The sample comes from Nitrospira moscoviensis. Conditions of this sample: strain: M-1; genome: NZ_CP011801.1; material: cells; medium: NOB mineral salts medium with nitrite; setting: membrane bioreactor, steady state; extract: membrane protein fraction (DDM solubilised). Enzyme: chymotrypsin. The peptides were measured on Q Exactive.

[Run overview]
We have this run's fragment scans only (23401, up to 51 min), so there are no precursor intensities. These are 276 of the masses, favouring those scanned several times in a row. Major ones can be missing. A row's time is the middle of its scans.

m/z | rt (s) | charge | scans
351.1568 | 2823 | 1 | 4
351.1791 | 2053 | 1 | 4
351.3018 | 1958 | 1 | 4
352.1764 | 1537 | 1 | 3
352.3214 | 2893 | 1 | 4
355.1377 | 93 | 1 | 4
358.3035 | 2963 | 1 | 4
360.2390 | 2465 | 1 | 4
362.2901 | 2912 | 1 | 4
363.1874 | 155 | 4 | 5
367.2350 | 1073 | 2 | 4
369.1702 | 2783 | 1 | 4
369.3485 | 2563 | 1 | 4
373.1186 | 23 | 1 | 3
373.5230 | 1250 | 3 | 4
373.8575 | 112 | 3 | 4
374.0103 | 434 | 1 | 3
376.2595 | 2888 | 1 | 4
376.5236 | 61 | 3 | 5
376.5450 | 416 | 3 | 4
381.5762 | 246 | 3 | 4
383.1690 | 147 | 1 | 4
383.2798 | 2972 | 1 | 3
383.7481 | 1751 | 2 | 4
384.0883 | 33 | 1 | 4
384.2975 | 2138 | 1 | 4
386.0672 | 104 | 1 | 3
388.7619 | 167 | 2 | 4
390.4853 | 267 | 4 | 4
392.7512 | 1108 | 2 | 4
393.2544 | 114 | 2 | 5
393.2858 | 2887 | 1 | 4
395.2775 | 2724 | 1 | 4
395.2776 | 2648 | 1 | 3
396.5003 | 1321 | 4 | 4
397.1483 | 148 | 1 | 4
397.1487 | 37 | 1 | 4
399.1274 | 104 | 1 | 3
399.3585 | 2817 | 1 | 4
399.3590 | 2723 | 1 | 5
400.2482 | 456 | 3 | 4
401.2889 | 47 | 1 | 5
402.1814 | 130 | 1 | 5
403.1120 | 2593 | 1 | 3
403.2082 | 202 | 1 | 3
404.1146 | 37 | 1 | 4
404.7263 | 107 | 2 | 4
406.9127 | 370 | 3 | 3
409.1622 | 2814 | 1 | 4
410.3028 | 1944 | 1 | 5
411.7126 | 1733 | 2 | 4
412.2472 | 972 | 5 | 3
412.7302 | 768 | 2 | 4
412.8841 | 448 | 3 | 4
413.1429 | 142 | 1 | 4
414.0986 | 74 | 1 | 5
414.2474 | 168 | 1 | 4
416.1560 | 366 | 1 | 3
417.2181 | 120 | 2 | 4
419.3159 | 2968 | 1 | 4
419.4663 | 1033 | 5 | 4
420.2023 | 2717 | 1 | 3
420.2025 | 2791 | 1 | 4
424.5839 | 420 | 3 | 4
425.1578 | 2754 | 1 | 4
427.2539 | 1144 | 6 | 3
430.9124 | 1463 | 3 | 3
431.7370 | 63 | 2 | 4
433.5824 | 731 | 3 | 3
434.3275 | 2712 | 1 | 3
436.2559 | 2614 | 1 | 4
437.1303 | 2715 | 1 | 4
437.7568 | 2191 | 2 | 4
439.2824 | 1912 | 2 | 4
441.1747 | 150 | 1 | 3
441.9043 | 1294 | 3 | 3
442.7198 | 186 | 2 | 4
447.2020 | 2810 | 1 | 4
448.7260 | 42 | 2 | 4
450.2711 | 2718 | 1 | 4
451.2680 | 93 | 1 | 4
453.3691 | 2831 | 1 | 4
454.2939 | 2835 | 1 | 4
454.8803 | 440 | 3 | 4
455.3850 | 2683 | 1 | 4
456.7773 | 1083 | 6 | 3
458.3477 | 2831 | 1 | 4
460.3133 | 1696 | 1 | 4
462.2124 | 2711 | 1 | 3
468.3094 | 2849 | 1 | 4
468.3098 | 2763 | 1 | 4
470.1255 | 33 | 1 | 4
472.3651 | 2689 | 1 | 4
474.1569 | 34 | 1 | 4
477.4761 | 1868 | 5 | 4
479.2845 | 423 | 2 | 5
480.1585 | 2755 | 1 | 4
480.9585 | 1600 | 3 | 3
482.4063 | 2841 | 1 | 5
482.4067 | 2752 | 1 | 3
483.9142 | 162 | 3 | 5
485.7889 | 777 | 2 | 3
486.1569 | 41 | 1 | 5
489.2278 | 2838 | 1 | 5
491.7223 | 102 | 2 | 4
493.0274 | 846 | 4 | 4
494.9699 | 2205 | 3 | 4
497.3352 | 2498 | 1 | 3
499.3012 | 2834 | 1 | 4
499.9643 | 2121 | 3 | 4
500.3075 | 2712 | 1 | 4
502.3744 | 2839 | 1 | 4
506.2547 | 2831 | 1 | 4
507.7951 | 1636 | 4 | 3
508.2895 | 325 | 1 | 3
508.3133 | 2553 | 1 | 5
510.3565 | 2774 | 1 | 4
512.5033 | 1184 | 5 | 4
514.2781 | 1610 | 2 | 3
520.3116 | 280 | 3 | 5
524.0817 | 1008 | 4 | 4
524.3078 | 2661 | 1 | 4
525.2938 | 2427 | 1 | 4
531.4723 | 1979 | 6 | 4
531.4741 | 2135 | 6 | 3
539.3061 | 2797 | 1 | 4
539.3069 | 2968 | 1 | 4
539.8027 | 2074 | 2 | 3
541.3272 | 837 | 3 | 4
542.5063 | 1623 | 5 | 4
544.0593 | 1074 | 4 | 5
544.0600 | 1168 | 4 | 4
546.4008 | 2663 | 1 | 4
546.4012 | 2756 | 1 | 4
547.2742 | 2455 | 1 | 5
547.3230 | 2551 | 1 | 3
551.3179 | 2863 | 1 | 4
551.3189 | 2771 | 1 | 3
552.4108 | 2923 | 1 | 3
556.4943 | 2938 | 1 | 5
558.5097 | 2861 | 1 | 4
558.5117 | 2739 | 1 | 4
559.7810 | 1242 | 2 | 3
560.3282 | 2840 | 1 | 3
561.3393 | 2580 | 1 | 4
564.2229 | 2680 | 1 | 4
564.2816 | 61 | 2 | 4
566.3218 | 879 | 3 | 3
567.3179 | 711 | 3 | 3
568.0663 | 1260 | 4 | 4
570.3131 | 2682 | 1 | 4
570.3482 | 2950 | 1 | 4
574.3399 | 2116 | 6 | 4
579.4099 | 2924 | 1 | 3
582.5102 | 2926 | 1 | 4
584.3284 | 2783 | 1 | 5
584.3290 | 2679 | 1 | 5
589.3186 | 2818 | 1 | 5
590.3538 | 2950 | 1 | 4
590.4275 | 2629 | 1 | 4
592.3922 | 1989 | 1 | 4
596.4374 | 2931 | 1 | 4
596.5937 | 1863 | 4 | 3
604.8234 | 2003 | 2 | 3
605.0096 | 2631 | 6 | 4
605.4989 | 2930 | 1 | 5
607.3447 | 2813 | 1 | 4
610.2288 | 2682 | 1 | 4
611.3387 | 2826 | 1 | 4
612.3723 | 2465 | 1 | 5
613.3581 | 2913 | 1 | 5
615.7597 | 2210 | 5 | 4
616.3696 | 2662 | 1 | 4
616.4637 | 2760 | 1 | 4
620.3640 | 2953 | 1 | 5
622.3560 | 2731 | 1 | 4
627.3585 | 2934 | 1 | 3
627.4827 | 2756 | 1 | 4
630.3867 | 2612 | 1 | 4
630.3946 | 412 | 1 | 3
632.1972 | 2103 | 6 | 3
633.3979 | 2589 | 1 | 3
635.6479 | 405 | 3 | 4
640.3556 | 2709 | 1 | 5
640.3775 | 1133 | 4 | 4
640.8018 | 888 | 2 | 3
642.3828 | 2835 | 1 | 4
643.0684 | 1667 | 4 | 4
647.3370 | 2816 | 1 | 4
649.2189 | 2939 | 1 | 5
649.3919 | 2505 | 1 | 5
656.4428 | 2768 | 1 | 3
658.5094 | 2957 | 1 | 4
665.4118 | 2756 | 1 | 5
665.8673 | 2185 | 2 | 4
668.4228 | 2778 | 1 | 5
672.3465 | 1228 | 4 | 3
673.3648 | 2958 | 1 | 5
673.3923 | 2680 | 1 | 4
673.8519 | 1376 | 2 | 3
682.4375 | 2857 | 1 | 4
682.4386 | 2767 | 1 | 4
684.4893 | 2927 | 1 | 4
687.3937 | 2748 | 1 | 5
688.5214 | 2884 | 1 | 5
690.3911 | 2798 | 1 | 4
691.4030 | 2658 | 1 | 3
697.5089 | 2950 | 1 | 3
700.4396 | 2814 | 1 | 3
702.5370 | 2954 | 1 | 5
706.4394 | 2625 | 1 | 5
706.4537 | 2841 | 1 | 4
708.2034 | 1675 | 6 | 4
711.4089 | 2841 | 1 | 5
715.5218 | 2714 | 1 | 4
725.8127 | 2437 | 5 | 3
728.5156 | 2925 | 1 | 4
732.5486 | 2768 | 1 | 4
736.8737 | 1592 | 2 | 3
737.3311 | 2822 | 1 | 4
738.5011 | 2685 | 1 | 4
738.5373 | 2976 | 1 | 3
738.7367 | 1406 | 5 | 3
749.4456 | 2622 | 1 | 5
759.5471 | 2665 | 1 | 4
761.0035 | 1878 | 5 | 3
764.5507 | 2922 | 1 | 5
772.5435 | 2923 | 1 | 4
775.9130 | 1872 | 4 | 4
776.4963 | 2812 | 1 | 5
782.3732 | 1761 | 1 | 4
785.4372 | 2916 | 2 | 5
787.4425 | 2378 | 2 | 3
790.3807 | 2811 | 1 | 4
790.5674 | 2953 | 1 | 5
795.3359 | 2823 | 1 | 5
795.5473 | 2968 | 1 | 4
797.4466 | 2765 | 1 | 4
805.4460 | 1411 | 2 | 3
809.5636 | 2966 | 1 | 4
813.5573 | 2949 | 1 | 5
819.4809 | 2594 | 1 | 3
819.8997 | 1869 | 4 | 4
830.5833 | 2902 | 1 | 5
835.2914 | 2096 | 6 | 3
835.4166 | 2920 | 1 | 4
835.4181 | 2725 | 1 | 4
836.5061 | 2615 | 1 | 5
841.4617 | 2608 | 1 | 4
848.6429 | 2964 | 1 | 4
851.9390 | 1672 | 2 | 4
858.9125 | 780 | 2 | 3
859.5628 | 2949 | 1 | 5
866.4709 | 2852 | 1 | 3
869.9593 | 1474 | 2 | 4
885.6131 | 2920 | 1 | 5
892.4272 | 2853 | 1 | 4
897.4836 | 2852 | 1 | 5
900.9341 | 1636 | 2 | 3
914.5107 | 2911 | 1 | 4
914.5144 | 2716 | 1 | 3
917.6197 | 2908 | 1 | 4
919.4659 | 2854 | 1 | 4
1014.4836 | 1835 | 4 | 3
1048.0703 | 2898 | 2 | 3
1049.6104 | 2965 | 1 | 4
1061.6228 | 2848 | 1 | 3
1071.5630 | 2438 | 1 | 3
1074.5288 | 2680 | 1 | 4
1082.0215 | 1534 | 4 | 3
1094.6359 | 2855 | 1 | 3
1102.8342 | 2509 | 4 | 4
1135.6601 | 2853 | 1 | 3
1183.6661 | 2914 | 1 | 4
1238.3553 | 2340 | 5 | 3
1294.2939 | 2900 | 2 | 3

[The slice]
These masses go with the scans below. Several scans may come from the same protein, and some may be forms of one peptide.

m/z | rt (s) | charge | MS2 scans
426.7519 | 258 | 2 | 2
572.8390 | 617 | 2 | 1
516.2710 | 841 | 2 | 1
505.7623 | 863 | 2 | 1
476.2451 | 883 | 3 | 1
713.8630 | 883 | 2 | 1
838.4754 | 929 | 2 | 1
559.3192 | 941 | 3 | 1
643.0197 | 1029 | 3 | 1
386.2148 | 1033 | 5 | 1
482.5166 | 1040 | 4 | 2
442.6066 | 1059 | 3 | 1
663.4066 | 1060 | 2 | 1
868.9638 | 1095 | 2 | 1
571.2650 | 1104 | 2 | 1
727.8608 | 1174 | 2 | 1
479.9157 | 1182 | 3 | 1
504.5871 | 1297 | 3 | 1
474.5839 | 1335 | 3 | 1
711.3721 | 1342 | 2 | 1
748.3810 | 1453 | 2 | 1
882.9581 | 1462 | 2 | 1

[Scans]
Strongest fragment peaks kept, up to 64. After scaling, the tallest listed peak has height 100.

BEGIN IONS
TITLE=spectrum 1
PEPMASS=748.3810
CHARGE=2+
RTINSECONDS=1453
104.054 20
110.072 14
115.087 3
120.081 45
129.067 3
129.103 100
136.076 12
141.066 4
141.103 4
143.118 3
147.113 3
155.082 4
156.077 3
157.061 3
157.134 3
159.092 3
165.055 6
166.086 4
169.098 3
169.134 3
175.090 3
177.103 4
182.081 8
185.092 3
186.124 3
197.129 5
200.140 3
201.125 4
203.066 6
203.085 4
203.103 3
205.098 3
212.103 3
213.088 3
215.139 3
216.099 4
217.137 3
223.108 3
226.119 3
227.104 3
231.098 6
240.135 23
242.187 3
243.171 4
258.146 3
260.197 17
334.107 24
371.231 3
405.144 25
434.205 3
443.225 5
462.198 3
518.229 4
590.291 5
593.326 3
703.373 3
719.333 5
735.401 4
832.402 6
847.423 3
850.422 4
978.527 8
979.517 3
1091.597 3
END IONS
Labelled peaks: 120.081 is immonium F, 405.144 is b4+, 334.107 is b3+, 104.054 is immonium M, 260.197 is y2+, 978.527 is y9+, 203.066 is b2+, 243.171 is y2-NH3+, 735.401 is y7+, 518.229 is b5+, 593.326 is y5+, 242.187 is y2-H2O+, 371.231 is y3-H2O+
Match: SDMAIKDAAGFEKL (99%)

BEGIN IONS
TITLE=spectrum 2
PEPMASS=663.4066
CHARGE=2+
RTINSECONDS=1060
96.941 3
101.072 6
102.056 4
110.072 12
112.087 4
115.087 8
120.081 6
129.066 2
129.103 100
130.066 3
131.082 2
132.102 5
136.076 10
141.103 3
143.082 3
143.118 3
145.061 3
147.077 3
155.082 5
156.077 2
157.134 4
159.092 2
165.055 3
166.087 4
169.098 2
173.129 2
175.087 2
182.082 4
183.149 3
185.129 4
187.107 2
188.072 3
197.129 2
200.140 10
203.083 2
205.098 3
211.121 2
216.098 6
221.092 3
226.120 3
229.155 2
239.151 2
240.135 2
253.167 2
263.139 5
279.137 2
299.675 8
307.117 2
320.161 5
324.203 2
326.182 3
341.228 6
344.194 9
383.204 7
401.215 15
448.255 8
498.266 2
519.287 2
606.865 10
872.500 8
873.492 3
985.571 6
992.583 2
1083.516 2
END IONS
Labelled peaks: 606.865 is y12++, 872.500 is y9+, 985.571 is y10+, 341.228 is b3+, 101.072 is immonium Q, 132.102 is y1+, 157.134 is a2+, 185.129 is b2+, 112.087 is immonium R-NH3, 324.203 is b3-NH3+
Match: IARISAAVRAQGL (90%)

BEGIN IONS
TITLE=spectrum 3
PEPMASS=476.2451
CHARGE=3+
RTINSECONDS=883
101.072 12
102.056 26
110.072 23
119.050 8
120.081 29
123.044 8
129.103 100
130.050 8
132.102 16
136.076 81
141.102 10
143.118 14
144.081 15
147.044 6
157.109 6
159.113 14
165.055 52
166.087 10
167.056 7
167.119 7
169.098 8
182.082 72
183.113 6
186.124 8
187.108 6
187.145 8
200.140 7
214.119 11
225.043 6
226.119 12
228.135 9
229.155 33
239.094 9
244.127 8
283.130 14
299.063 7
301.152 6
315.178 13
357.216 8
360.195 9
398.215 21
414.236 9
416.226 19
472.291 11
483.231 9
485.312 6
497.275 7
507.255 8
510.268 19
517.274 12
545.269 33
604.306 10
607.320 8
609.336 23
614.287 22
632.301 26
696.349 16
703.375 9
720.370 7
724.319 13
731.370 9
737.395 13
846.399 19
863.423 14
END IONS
Labelled peaks: 136.076 is immonium Y, 182.082 is y1+, 545.269 is b5+, 632.301 is b6+, 102.056 is immonium E, 614.287 is b6-H2O+, 398.215 is y7++, 846.399 is b8+, 416.226 is b4+, 283.130 is y2+, 315.178 is b3+, 517.274 is a5+, 604.306 is a6+, 731.370 is b7+, 703.375 is a7+, 414.236 is internal DKGL, 507.255 is b10-H2O++, 301.152 is internal DKG
Match: RSATESVDKGLTY (99%)
Another precursor seems to contribute: GGVQVSRTF, charge 2, m/z 475.76; its peaks: 166.087 is y1+, 214.119 is b3+, 510.268 is y4+, 609.336 is y5+, 737.395 is y6+

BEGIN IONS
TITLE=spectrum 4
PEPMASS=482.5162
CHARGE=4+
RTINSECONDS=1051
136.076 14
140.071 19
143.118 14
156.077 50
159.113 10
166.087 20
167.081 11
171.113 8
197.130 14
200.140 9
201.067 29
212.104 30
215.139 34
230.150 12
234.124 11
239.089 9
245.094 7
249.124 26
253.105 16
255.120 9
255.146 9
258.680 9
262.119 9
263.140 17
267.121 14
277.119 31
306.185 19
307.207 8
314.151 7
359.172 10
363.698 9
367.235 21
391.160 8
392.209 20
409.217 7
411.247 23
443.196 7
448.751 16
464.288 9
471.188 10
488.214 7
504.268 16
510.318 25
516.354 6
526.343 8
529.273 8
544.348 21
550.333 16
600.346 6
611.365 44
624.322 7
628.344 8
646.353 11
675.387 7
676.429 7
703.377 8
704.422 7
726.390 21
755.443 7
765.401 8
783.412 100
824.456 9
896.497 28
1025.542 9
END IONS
Labelled peaks: 783.412 is y7+, 156.077 is y1+, 611.365 is y5+, 277.119 is internal FE, 212.104 is internal PN, 896.497 is y8+, 249.124 is internal FE-CO, 510.318 is y4+, 411.247 is y3+, 726.390 is y6+, 544.348 is b5+, 392.209 is y7++, 306.185 is y5++, 504.268 is y9-H2O++, 448.751 is y8++, 197.130 is internal VP, 230.150 is b2+, 234.124 is internal NF-CO, 359.172 is internal PNF, 1025.542 is y9+, 262.119 is internal NF, 363.698 is y6++, 255.146 is y2+, 765.401 is y7-H2O+, 391.160 is internal NFE, 171.113 is b3-NH3++, 488.214 is internal PNFE, 755.443 is b7+, 516.354 is a5+
Match: TKKSVPNFEIGDTVRVH (99%)

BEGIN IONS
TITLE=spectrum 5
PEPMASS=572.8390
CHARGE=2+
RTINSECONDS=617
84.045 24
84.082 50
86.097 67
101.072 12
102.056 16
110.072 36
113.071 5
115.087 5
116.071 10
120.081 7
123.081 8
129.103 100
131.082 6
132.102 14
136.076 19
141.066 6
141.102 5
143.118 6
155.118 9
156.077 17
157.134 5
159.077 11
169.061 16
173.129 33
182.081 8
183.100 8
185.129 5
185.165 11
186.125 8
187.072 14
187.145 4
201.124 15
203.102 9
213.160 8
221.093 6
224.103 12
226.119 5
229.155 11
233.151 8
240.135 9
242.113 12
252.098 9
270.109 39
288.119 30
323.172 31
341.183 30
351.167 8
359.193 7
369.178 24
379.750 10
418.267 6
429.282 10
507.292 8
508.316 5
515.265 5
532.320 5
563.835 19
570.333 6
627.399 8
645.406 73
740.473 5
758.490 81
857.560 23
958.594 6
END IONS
Labelled peaks: 758.490 is y7+, 645.406 is y6+, 86.097 is immonium L/I, 84.082 is immonium K-NH3, 270.109 is b3-H2O+, 173.129 is internal TV-CO, 288.119 is b3+, 369.178 is b4-H2O+, 84.045 is immonium E-H2O, 857.560 is y8+, 563.835 is parent-H2O++, 102.056 is a1+, 169.061 is b2-H2O+, 201.124 is internal TV, 187.072 is b2+, 132.102 is y1+, 159.077 is a2+, 185.165 is internal VI-CO, 379.750 is y7++, 429.282 is y8++, 186.125 is internal KG, 627.399 is y6-H2O+, 233.151 is y2+, 507.292 is b10++, 213.160 is internal VI, 418.267 is y4+, 185.129 is internal IA, 157.134 is internal IA-CO, 508.316 is y10++, 740.473 is y7-H2O+
Match: EGTVIARKGTL (99%)

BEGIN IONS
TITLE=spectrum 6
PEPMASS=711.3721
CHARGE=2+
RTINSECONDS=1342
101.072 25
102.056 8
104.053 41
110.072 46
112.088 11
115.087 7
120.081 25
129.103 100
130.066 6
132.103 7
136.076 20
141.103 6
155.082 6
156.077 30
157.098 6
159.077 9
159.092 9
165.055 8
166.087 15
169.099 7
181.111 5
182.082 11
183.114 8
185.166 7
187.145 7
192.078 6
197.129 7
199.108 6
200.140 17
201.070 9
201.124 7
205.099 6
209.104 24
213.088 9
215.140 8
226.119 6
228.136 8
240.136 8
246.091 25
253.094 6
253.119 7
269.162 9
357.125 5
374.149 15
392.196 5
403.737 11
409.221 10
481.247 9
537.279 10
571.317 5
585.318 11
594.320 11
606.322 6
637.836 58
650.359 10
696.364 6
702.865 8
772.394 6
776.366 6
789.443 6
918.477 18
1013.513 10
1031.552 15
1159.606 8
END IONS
Labelled peaks: 104.053 is immonium M, 101.072 is immonium Q, 120.081 is immonium F, 246.091 is b2+, 918.477 is y7-NH3+, 374.149 is b3+, 166.087 is y1+, 585.318 is b9++, 112.088 is immonium R-NH3, 403.737 is y6++, 537.279 is y4+, 409.221 is y3+, 1013.513 is b8+, 650.359 is y5+, 702.865 is parent-NH3++, 102.056 is immonium E, 253.119 is y2+, 789.443 is y6-NH3+, 392.196 is y3-NH3+, 357.125 is b3-NH3+
Match: MNQLERIQRSF (99%)

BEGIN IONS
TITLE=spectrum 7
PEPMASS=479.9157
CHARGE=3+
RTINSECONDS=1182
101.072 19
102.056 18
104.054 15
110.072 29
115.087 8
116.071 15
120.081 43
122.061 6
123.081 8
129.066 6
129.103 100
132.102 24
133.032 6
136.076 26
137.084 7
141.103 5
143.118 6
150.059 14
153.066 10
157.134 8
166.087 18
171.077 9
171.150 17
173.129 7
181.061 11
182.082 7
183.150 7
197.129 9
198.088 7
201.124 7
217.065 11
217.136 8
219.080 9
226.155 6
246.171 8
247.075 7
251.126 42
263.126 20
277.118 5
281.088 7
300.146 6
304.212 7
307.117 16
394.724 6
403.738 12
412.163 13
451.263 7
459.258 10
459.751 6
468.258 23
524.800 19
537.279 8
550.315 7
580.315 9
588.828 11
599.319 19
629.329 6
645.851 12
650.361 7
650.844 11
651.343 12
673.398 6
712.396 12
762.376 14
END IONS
Compared with scan 6, this peptide measures about 16.00 Da heavier. Recurring here: that scan's y1+, y4+, y5+ and y6++.
Labelled peaks: 120.081 is immonium F, 468.258 is y7++, 101.072 is immonium Q, 524.800 is y8++, 102.056 is immonium E, 166.087 is y1+, 104.054 is immonium M, 403.738 is y6++, 645.851 is y10++, 588.828 is y9++, 459.258 is y7-H2O++, 580.315 is y9-NH3++, 537.279 is y4+, 198.088 is b2-CH4SO+, 650.361 is y5+
Match: M[+15.9949]NQLERIQRSF (99%)

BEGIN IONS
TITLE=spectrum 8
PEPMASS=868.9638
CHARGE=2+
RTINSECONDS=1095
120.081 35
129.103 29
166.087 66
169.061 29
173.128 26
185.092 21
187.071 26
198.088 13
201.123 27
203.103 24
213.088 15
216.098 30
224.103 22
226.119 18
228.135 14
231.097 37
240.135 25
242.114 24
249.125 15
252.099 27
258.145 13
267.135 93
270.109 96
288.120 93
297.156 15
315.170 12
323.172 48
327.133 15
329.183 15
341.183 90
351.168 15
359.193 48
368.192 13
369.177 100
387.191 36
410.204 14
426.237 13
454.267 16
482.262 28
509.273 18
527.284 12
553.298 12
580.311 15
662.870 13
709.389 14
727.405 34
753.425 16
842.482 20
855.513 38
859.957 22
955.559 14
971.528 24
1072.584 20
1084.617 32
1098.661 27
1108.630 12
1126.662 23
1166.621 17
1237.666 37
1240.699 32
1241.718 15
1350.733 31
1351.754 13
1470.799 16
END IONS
Against scan 5, this peptide measures about 592.25 Da heavier. Shared peaks include that scan's b2+ and b3+. Shifted by that mass: that scan's y6+ to 1237.666 (y11+ here), y7+ to 1350.733 (y12+ here).
Labelled peaks: 369.177 is b4-H2O+, 270.109 is b3-H2O+, 267.135 is y2+, 288.120 is b3+, 166.087 is y1+, 359.193 is a4+, 855.513 is b8+, 231.097 is internal TE, 1237.666 is y11+, 387.191 is b4+, 120.081 is immonium F, 727.405 is b7+, 1240.699 is b12+, 1350.733 is y12+, 216.098 is internal NT, 169.061 is b2-H2O+, 482.262 is b5-H2O+, 201.123 is internal TV, 1098.661 is a11+, 173.128 is internal TV-CO, 187.071 is b2+, 240.135 is internal GTV-H2O, 203.103 is internal TE-CO, 1126.662 is b11+, 859.957 is parent-H2O++, 1166.621 is y10+, 1470.799 is b14+, 249.125 is y2-H2O+, 213.088 is internal TE-H2O, 329.183 is internal TLN, 709.389 is b7-H2O+, 228.135 is internal LN, 198.088 is internal NT-H2O, 258.145 is internal GTV, 662.870 is b13-NH3++, 553.298 is b6-H2O+, 1108.630 is b11-H2O+
Match: EGTVIARKGTLNTETF (99%)

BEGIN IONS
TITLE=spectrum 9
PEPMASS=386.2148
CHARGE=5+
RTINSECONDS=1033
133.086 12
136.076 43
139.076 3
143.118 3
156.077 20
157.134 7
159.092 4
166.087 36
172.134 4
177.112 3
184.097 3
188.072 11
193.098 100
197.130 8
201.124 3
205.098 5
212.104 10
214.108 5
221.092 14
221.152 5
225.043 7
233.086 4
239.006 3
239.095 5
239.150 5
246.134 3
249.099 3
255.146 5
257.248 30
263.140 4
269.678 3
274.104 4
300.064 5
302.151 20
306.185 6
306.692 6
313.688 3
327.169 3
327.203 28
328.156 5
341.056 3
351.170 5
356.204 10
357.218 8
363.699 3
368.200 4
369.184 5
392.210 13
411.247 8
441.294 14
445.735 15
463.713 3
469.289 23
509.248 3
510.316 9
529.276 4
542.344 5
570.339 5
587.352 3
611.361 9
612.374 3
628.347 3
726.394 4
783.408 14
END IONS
Same neutral mass as scan 4, in a different charge state and at about the same time. The peaks in common include that scan's y3+, y4+, y5+, y5++, y6+, y6++, y7+ and y7++.
Labelled peaks: 156.077 is y1+, 783.408 is y7+, 392.210 is y7++, 611.361 is y5+, 510.316 is y4+, 411.247 is y3+, 306.185 is y5++, 255.146 is y2+, 726.394 is y6+, 363.699 is y6++
Match: TKKSVPNFEIGDTVRVH (90%)

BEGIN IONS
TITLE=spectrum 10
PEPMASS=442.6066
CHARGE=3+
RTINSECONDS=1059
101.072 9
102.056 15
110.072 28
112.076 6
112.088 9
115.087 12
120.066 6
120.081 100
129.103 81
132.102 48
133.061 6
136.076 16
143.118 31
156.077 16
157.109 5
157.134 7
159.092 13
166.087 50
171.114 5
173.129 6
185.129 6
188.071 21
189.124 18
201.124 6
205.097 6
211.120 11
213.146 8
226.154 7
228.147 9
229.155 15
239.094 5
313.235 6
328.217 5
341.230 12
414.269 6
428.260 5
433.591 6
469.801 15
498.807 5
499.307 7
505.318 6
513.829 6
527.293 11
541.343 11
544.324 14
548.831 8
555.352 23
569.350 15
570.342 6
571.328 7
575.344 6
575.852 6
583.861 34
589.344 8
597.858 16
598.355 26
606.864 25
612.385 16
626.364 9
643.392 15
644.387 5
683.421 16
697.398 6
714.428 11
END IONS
Same neutral mass as scan 2, at another charge and at about the same time. The peaks in common include that scan's b2+, b3+, y1+ and y12++.
Labelled peaks: 132.102 is y1+, 598.355 is y12-NH3++, 606.864 is y12++, 189.124 is y2+, 683.421 is b7+, 597.858 is b12++, 612.385 is b6+, 469.801 is b9++, 643.392 is y6+, 569.350 is b11++, 544.324 is y5+, 341.230 is b3+, 527.293 is y5-NH3+, 714.428 is y7+, 541.343 is b5+, 101.072 is immonium Q, 112.088 is immonium R-NH3, 626.364 is y6-NH3+, 589.344 is b12-NH3++, 157.134 is a2+, 505.318 is b10++, 313.235 is a3+, 185.129 is b2+, 697.398 is y7-NH3+, 428.260 is internal ARIS, 171.114 is y2-H2O+
Match: IARISAAVRAQGL (99%)

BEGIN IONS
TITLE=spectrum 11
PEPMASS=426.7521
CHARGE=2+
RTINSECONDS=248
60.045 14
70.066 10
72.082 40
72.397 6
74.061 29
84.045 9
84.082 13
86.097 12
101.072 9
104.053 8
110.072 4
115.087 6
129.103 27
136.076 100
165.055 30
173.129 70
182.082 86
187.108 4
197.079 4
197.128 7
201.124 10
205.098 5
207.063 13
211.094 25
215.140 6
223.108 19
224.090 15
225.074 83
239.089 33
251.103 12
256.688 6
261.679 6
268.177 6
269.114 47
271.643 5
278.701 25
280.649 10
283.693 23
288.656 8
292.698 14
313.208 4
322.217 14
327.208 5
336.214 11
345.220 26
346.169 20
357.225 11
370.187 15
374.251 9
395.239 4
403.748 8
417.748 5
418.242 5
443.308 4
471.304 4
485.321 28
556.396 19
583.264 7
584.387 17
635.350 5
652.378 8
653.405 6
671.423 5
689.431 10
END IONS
Labelled peaks: 136.076 is immonium Y, 182.082 is y1+, 173.129 is a2+, 269.114 is y2+, 72.082 is immonium V, 74.061 is a1+, 485.321 is b4+, 283.693 is b5-H2O++, 556.396 is a5+, 584.387 is b5+, 60.045 is immonium S, 292.698 is b5++, 84.082 is immonium K-NH3, 251.103 is y2-H2O+, 357.225 is b3+, 336.214 is b6++, 201.124 is b2+, 652.378 is y5+, 653.405 is b6-H2O+, 671.423 is b6+, 635.350 is y5-NH3+, 417.748 is parent-H2O++, 418.242 is parent-NH3++, 327.208 is b6-H2O++, 471.304 is internal RKVS, 187.108 is internal VS
Match: TVRKVSY (99%)

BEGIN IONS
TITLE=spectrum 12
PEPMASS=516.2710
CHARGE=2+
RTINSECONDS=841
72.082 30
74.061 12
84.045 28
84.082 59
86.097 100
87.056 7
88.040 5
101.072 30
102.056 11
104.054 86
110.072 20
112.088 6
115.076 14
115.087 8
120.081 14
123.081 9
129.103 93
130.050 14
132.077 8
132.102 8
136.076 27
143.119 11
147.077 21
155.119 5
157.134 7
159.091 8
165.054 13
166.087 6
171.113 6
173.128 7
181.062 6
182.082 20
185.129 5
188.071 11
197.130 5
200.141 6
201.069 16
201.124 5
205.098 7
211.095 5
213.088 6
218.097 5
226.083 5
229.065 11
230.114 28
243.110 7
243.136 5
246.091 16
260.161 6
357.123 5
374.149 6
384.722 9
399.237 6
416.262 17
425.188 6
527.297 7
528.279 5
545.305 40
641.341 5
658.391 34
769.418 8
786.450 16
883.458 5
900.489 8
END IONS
Compared with scan 6, this peptide measures about 390.20 Da lighter. The peaks in common include that scan's b2+ and b3+. Shifted by that mass: scan 6's y4+ to 147.077 (y1+ here), y5+ to 260.161 (y2+ here).
Labelled peaks: 86.097 is immonium L/I, 104.054 is immonium M, 545.305 is y4+, 658.391 is y5+, 101.072 is immonium Q, 84.045 is immonium E-H2O, 147.077 is y1+, 416.262 is y3+, 786.450 is y6+, 246.091 is b2+, 130.050 is y1-NH3+, 229.065 is b2-NH3+, 102.056 is immonium E, 384.722 is y6-H2O++, 900.489 is y7+, 769.418 is y6-NH3+, 527.297 is y4-H2O+, 243.110 is internal NQ, 87.056 is immonium N, 260.161 is y2+, 399.237 is y3-NH3+, 374.149 is b3+, 112.088 is immonium R-NH3, 357.123 is b3-NH3+, 243.136 is y2-NH3+, 528.279 is y4-NH3+, 218.097 is a2+, 883.458 is y7-NH3+
Match: MNQLERIQ (99%)

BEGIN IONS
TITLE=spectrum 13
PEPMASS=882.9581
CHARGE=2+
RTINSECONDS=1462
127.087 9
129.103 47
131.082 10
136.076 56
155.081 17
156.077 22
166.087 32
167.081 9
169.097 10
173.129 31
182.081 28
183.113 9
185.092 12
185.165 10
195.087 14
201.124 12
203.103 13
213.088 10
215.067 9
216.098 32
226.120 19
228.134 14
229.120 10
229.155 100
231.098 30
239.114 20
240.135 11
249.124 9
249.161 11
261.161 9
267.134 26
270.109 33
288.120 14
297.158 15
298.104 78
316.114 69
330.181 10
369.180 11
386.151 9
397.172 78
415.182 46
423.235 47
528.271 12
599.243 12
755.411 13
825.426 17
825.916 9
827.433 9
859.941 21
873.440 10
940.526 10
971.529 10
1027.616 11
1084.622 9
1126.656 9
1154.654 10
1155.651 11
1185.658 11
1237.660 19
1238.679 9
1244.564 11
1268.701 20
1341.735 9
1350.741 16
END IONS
Relative to scan 8, the neutral mass is about 27.99 Da heavier. The peaks in common include scan 8's y1+, y2+, y11+ and y12+. Shifted by that mass: scan 8's b2+ to 215.067, b3+ to 316.114, b4+ to 415.182, b7+ to 755.411, b11+ to 1154.654.
Labelled peaks: 298.104 is b3-H2O+, 397.172 is b4-H2O+, 316.114 is b3+, 415.182 is b4+, 166.087 is y1+, 267.134 is y2+, 1268.701 is b12+, 1237.660 is y11+, 1350.741 is y12+, 288.120 is a3+, 755.411 is b7+, 528.271 is b5+, 1155.651 is b11+ M+1, 1154.654 is b11+, 940.526 is b9+, 249.124 is y2-H2O+, 1126.656 is a11+, 215.067 is b2+
Match: [+27.9949]-EGTVIARKGTLNTETF (90%)

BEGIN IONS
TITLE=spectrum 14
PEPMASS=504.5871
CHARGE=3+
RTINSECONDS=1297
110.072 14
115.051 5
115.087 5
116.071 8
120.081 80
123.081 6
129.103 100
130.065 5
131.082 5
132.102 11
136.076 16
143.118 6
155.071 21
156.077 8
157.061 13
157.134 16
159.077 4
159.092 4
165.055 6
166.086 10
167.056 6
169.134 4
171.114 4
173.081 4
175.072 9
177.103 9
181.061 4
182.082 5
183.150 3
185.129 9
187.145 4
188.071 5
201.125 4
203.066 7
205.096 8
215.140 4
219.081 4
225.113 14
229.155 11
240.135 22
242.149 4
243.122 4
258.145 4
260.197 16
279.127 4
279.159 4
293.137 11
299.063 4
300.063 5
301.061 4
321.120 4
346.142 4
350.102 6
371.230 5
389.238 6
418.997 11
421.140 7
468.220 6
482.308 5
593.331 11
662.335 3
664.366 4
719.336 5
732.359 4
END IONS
Compared with scan 1, the neutral mass is about 15.99 Da heavier. Shared peaks include scan 1's b2+, y2+ and y5+. Moved by the same mass: scan 1's b3+ to 350.102, b4+ to 421.140.
Labelled peaks: 120.081 is immonium F, 260.197 is y2+, 132.102 is y1+, 593.331 is y5+, 175.072 is a2+, 203.066 is b2+, 421.140 is b4+, 350.102 is b3+, 389.238 is y3+, 371.230 is y3-H2O+, 664.366 is y6+
Match: SDM[+15.9949]AIKDAAGFEKL (99%)

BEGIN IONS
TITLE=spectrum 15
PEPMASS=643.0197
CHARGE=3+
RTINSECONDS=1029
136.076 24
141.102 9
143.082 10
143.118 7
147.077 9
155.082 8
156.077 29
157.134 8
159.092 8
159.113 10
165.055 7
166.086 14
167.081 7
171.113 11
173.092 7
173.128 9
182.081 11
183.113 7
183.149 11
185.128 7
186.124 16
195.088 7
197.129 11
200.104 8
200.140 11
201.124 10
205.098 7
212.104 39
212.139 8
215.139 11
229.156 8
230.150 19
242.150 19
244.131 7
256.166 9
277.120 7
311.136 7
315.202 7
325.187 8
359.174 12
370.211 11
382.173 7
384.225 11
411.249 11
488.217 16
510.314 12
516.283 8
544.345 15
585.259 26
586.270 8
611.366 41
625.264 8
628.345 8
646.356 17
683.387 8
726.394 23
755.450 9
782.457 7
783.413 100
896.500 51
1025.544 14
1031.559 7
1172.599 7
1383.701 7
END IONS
Same neutral mass as scan 9, in a different charge state and at about the same time. Shared peaks include scan 9's y1+, y3+, y4+, y5+, y6+ and y7+.
Labelled peaks: 783.413 is y7+, 896.500 is y8+, 611.366 is y5+, 212.104 is internal PN, 156.077 is y1+, 726.394 is y6+, 230.150 is b2+, 488.217 is internal PNFE, 544.345 is b5+, 1025.544 is y9+, 359.174 is internal PNF, 510.314 is y4+, 197.129 is internal VP, 171.113 is b3-NH3++, 411.249 is y3+, 201.124 is internal TV, 173.128 is internal TV-CO, 755.450 is b7+, 516.283 is b9++, 212.139 is b2-H2O+, 277.120 is internal FE, 183.113 is internal TV-H2O, 1172.599 is y10+, 1383.701 is y12+, 315.202 is internal KSV, 1031.559 is b9+
Match: TKKSVPNFEIGDTVRVH (99%)

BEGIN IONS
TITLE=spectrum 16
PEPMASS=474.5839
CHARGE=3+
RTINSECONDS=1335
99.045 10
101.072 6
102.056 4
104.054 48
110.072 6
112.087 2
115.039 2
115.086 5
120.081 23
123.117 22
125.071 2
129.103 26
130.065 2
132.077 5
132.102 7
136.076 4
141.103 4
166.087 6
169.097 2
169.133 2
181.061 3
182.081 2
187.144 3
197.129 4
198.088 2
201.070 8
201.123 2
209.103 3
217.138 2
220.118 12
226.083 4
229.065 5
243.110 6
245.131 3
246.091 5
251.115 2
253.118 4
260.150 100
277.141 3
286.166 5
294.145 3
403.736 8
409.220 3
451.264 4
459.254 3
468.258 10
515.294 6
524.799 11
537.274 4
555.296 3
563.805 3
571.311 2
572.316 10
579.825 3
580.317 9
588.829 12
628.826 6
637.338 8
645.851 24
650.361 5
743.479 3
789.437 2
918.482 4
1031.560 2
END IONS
Same neutral mass as scan 6, at another charge and at about the same time. Shared peaks include that scan's b2+, y1+, y2+, y3+, y4+, y5+ and y6++.
Labelled peaks: 104.054 is immonium M, 645.851 is y10++, 120.081 is immonium F, 588.829 is y9++, 524.799 is y8++, 468.258 is y7++, 580.317 is y9-NH3++, 403.736 is y6++, 637.338 is y10-NH3++, 166.087 is y1+, 101.072 is immonium Q, 628.826 is b10++, 650.361 is y5+, 246.091 is b2+, 229.065 is b2-NH3+, 918.482 is y7-NH3+, 537.274 is y4+, 253.118 is y2+, 102.056 is immonium E, 409.220 is y3+, 579.825 is y9-H2O++, 459.254 is y7-H2O++, 1031.560 is y8-NH3+, 112.087 is immonium R-NH3, 789.437 is y6-NH3+
Match: MNQLERIQRSF (99%)

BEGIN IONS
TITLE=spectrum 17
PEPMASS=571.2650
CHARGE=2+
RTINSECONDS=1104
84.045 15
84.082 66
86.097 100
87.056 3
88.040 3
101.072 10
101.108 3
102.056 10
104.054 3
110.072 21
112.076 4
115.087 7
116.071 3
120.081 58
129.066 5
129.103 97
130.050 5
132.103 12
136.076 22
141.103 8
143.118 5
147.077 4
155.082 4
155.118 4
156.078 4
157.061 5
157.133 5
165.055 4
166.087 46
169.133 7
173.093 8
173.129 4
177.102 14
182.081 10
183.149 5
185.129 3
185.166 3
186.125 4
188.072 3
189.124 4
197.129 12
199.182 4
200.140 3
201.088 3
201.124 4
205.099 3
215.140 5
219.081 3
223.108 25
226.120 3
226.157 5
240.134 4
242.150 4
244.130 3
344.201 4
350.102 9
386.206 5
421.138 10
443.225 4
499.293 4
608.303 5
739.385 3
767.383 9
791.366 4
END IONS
Labelled peaks: 86.097 is immonium L/I, 84.082 is immonium K-NH3, 120.081 is immonium F, 166.087 is y1+, 223.108 is y2+, 421.138 is b4+, 350.102 is b3+, 386.206 is internal KDAA, 608.303 is y6+, 205.099 is y2-H2O+, 104.054 is immonium M, 101.108 is immonium K, 88.040 is immonium D
Match: SDM[+15.9949]AIKDAAGF (45%); other (55%)

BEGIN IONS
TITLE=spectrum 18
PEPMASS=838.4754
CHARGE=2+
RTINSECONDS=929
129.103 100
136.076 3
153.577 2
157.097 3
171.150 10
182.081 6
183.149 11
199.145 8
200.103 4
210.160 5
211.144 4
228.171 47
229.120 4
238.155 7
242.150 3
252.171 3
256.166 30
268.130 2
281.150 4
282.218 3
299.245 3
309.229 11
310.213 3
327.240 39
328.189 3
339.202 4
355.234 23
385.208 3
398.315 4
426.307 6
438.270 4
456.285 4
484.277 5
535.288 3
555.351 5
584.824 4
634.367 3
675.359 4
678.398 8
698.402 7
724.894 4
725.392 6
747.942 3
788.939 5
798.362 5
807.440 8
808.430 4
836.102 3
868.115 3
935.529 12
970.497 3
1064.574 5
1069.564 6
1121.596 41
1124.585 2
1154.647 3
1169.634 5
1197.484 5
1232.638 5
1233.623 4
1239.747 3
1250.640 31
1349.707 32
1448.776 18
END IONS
Labelled peaks: 228.171 is b2+, 1121.596 is y9+, 327.240 is b3+, 1349.707 is y11+, 1250.640 is y10+, 1448.776 is y12+, 935.529 is y7+, 309.229 is b3-H2O+, 171.150 is internal VV-CO, 678.398 is y5+, 199.145 is internal VV, 807.440 is y6+, 698.402 is b12++, 182.081 is y1+, 426.307 is b4+, 725.392 is y12++ M+1, 210.160 is b2-H2O+, 1064.574 is y8+, 555.351 is b5+, 788.939 is y13++, 1232.638 is y10-H2O+, 456.285 is internal KVVE, 724.894 is y12++, 211.144 is b2-NH3+, 1233.623 is y10-NH3+, 281.150 is y2+, 398.315 is a4+, 675.359 is y11++, 229.120 is internal VE, 299.245 is a3+, 242.150 is internal IQ, 136.076 is immonium Y, 328.189 is internal VVE, 634.367 is b11++, 1154.647 is b10+, 747.942 is b13++, 385.208 is internal VVEG, 310.213 is b3-NH3+
Match: VKVVEGEKERIQVY (99%)

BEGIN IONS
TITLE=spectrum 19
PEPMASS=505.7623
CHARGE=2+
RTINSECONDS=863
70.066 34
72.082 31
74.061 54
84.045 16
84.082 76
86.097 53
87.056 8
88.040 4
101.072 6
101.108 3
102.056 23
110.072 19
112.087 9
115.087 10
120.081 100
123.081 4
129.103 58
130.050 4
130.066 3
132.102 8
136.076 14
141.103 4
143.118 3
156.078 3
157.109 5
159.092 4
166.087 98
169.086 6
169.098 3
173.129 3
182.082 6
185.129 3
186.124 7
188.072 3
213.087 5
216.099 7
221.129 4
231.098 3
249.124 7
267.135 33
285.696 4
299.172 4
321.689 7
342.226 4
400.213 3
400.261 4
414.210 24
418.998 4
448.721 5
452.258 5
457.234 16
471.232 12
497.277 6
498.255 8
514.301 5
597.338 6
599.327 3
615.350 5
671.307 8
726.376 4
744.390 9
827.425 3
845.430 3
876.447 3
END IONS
Compared with scan 8, this peptide measures about 726.40 Da lighter. Recurring here: that scan's y1+ and y2+. Shifted by that mass: scan 8's b11+ to 400.261 (b4+ here), b12+ to 514.301 (b5+ here), b14+ to 744.390 (b7+ here).
Labelled peaks: 120.081 is immonium F, 166.087 is y1+, 84.082 is immonium K-NH3, 74.061 is immonium T, 86.097 is immonium L/I, 267.135 is y2+, 102.056 is immonium E, 84.045 is immonium E-H2O, 744.390 is b7+, 87.056 is immonium N, 186.124 is b2+, 249.124 is y2-H2O+, 216.099 is internal NT, 497.277 is b5-NH3+, 597.338 is b6-H2O+, 213.087 is internal TE-H2O, 615.350 is b6+, 514.301 is b5+, 400.261 is b4+, 299.172 is b6-H2O++, 726.376 is b7-H2O+, 101.108 is a1+, 231.098 is internal TE, 827.425 is b8-H2O+, 169.098 is b2-NH3+, 845.430 is b8+
Match: KGTLNTETF (99%)

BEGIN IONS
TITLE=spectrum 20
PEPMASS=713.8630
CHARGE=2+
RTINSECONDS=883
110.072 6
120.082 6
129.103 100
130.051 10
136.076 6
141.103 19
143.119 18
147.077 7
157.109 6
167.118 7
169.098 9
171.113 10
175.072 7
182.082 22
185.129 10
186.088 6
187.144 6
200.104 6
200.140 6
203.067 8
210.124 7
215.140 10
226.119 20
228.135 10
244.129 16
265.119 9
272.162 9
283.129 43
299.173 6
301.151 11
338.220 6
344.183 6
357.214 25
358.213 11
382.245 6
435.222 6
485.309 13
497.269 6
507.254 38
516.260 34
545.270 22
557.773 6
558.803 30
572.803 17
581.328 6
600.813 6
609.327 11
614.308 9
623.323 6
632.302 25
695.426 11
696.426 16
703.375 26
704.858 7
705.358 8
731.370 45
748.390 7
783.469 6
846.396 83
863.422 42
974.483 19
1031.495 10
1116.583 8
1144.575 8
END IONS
The same neutral mass as scan 3, at another charge and at about the same time. Recurring here: scan 3's b5+, b6+, b7+, b8+, y1+ and y2+.
Labelled peaks: 846.396 is b8+, 731.370 is b7+, 283.129 is y2+, 507.254 is b10-H2O++, 516.260 is b10++, 703.375 is a7+, 632.302 is b6+, 545.270 is b5+, 182.082 is y1+, 974.483 is b9+, 143.119 is internal GL-CO, 572.803 is b11++, 244.129 is internal DK, 301.151 is internal DKG, 171.113 is internal GL, 215.140 is internal LT, 272.162 is internal GLT, 265.119 is y2-H2O+, 705.358 is parent-NH3++, 704.858 is parent-H2O++, 187.144 is internal LT-CO, 581.328 is y5+, 136.076 is immonium Y, 623.323 is b12++, 435.222 is y4-H2O+
Match: RSATESVDKGLTY (99%)

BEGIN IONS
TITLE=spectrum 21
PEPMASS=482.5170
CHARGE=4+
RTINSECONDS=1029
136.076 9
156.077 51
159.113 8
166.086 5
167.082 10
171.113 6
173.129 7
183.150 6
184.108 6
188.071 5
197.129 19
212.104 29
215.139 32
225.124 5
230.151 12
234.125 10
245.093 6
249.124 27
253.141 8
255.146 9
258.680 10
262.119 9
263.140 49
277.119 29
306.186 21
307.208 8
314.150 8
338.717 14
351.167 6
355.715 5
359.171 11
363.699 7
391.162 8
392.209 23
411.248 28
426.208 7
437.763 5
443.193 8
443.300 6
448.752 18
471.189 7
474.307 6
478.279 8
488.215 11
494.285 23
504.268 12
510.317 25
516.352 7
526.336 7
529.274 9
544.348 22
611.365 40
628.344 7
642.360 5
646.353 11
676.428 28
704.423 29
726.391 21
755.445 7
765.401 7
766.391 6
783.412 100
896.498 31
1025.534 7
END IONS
Same neutral mass as scan 9, at another charge and at about the same time. Shared peaks include scan 9's y3+, y4+, y5+, y5++, y6+, y6++, y7+ and y7++.
Labelled peaks: 783.412 is y7+, 156.077 is y1+, 611.365 is y5+, 896.498 is y8+, 212.104 is internal PN, 277.119 is internal FE, 411.248 is y3+, 249.124 is internal FE-CO, 510.317 is y4+, 392.209 is y7++, 544.348 is b5+, 306.186 is y5++, 726.391 is y6+, 197.129 is internal VP, 448.752 is y8++, 230.151 is b2+, 504.268 is y9-H2O++, 488.215 is internal PNFE, 359.171 is internal PNF, 234.125 is internal NF-CO, 262.119 is internal NF, 255.146 is y2+, 391.162 is internal NFE, 516.352 is a5+, 363.699 is y6++, 755.445 is b7+, 1025.534 is y9+, 765.401 is y7-H2O+, 526.336 is b5-H2O+, 171.113 is b3-NH3++, 766.391 is y7-NH3+, 443.300 is internal KKSV, 184.108 is internal PN-CO
Match: TKKSVPNFEIGDTVRVH (99%)

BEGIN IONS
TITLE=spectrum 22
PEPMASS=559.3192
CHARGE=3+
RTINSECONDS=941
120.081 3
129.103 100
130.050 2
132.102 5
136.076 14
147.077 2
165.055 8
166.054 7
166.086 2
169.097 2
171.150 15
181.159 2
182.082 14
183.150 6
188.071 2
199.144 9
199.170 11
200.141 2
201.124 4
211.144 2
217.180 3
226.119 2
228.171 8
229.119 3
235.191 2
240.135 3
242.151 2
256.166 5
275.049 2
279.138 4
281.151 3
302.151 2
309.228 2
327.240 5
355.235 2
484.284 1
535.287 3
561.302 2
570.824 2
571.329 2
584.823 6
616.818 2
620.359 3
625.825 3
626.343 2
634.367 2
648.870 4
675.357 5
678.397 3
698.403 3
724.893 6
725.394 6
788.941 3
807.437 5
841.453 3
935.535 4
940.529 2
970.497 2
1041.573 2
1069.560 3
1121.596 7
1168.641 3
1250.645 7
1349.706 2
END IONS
Same neutral mass as scan 18, in a different charge state and at about the same time. Recurring here: that scan's y6+, y7+, y9+, y10+, y11+, y11++, y12++ and y13++.
Labelled peaks: 182.082 is y1+, 136.076 is immonium Y, 228.171 is b2+, 1121.596 is y9+, 1250.645 is y10+, 725.394 is y12++ M+1, 724.893 is y12++, 327.240 is b3+, 807.437 is y6+, 675.357 is y11++, 935.535 is y7+, 281.151 is y2+, 625.825 is y10++, 698.403 is b12++, 788.941 is y13++, 678.397 is y5+, 211.144 is b2-NH3+, 309.228 is b3-H2O+, 561.302 is y9++, 1349.706 is y11+, 616.818 is y10-H2O++
Match: VKVVEGEKERIQVY (99%)

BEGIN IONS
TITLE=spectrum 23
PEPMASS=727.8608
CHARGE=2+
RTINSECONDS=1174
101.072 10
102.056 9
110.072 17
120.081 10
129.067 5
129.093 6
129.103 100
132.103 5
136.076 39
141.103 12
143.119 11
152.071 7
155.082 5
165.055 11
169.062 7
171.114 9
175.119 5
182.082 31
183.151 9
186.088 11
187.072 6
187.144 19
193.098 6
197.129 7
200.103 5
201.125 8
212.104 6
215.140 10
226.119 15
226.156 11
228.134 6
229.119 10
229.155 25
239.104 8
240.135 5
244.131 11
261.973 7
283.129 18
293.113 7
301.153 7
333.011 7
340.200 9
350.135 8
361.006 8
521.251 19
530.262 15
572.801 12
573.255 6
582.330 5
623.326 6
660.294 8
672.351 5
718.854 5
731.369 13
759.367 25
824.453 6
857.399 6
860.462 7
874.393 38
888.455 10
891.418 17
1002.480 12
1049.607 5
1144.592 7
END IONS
Relative to scan 3, this peptide measures about 27.99 Da heavier. The peaks in common include that scan's y1+ and y2+. Moved by the same mass: that scan's b5+ to 573.255, b6+ to 660.294, b7+ to 759.367, b8+ to 874.393.
Labelled peaks: 136.076 is immonium Y, 874.393 is b8+, 182.082 is y1+, 759.367 is b7+, 521.251 is b10-H2O++, 283.129 is y2+, 530.262 is b10++, 731.369 is a7+, 1002.480 is b9+, 102.056 is immonium E, 660.294 is b6+, 301.153 is internal DKG, 573.255 is b5+, 718.854 is parent-H2O++
Match: [+27.9949]-RSATESVDKGLTY (65%); RS[+27.9949]ATESVDKGLTY (5%); other (30%)
The fragments leave the site open.

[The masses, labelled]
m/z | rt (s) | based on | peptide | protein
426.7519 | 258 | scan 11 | TVRKVSY | rplS
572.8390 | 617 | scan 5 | EGTVIARKGTL | rplS
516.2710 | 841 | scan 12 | MNQLERIQ | rplS
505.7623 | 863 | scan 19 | KGTLNTETF | rplS
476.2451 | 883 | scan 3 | RSATESVDKGLTY | rplT
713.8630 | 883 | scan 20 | RSATESVDKGLTY | rplT
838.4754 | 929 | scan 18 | VKVVEGEKERIQVY | rplS
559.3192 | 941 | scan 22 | VKVVEGEKERIQVY | rplS
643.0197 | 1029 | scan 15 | TKKSVPNFEIGDTVRVH | rplS
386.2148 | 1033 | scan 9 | TKKSVPNFEIGDTVRVH | rplS
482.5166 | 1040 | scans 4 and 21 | TKKSVPNFEIGDTVRVH | rplS
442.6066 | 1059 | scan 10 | IARISAAVRAQGL | rplT
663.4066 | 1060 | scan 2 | IARISAAVRAQGL | rplT
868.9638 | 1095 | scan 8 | EGTVIARKGTLNTETF | rplS
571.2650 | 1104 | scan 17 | SDM[+15.9949]AIKDAAGF (only a guess) | rplT, if the peptide is right
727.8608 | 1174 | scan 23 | [+27.9949]-RSATESVDKGLTY (uncertain) | rplT, if the peptide is right
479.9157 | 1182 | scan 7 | M[+15.9949]NQLERIQRSF | rplS
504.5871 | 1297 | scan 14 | SDM[+15.9949]AIKDAAGFEKL | rplT
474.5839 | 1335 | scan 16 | MNQLERIQRSF | rplS
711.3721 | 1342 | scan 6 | MNQLERIQRSF | rplS
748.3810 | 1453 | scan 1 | SDMAIKDAAGFEKL | rplT
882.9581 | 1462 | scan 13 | [+27.9949]-EGTVIARKGTLNTETF | rplS

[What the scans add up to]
- Scans 1, 2, 3, 10, 14 and 20: 3 peptides of Large ribosomal subunit protein bL20 (rplT, A0A0K2G7B9). These scans cover residues 33-45, 62-74 and 96-109 of its 122 residues. Scans 17 and 23 may belong here too.
- Scans 4, 5, 6, 7, 8, 9, 11, 12, 13, 15, 16, 18, 19, 21 and 22: 8 peptides of Large ribosomal subunit protein bL19 (rplS, A0A0K2GG95). These scans cover residues 1-65 of its 134 residues.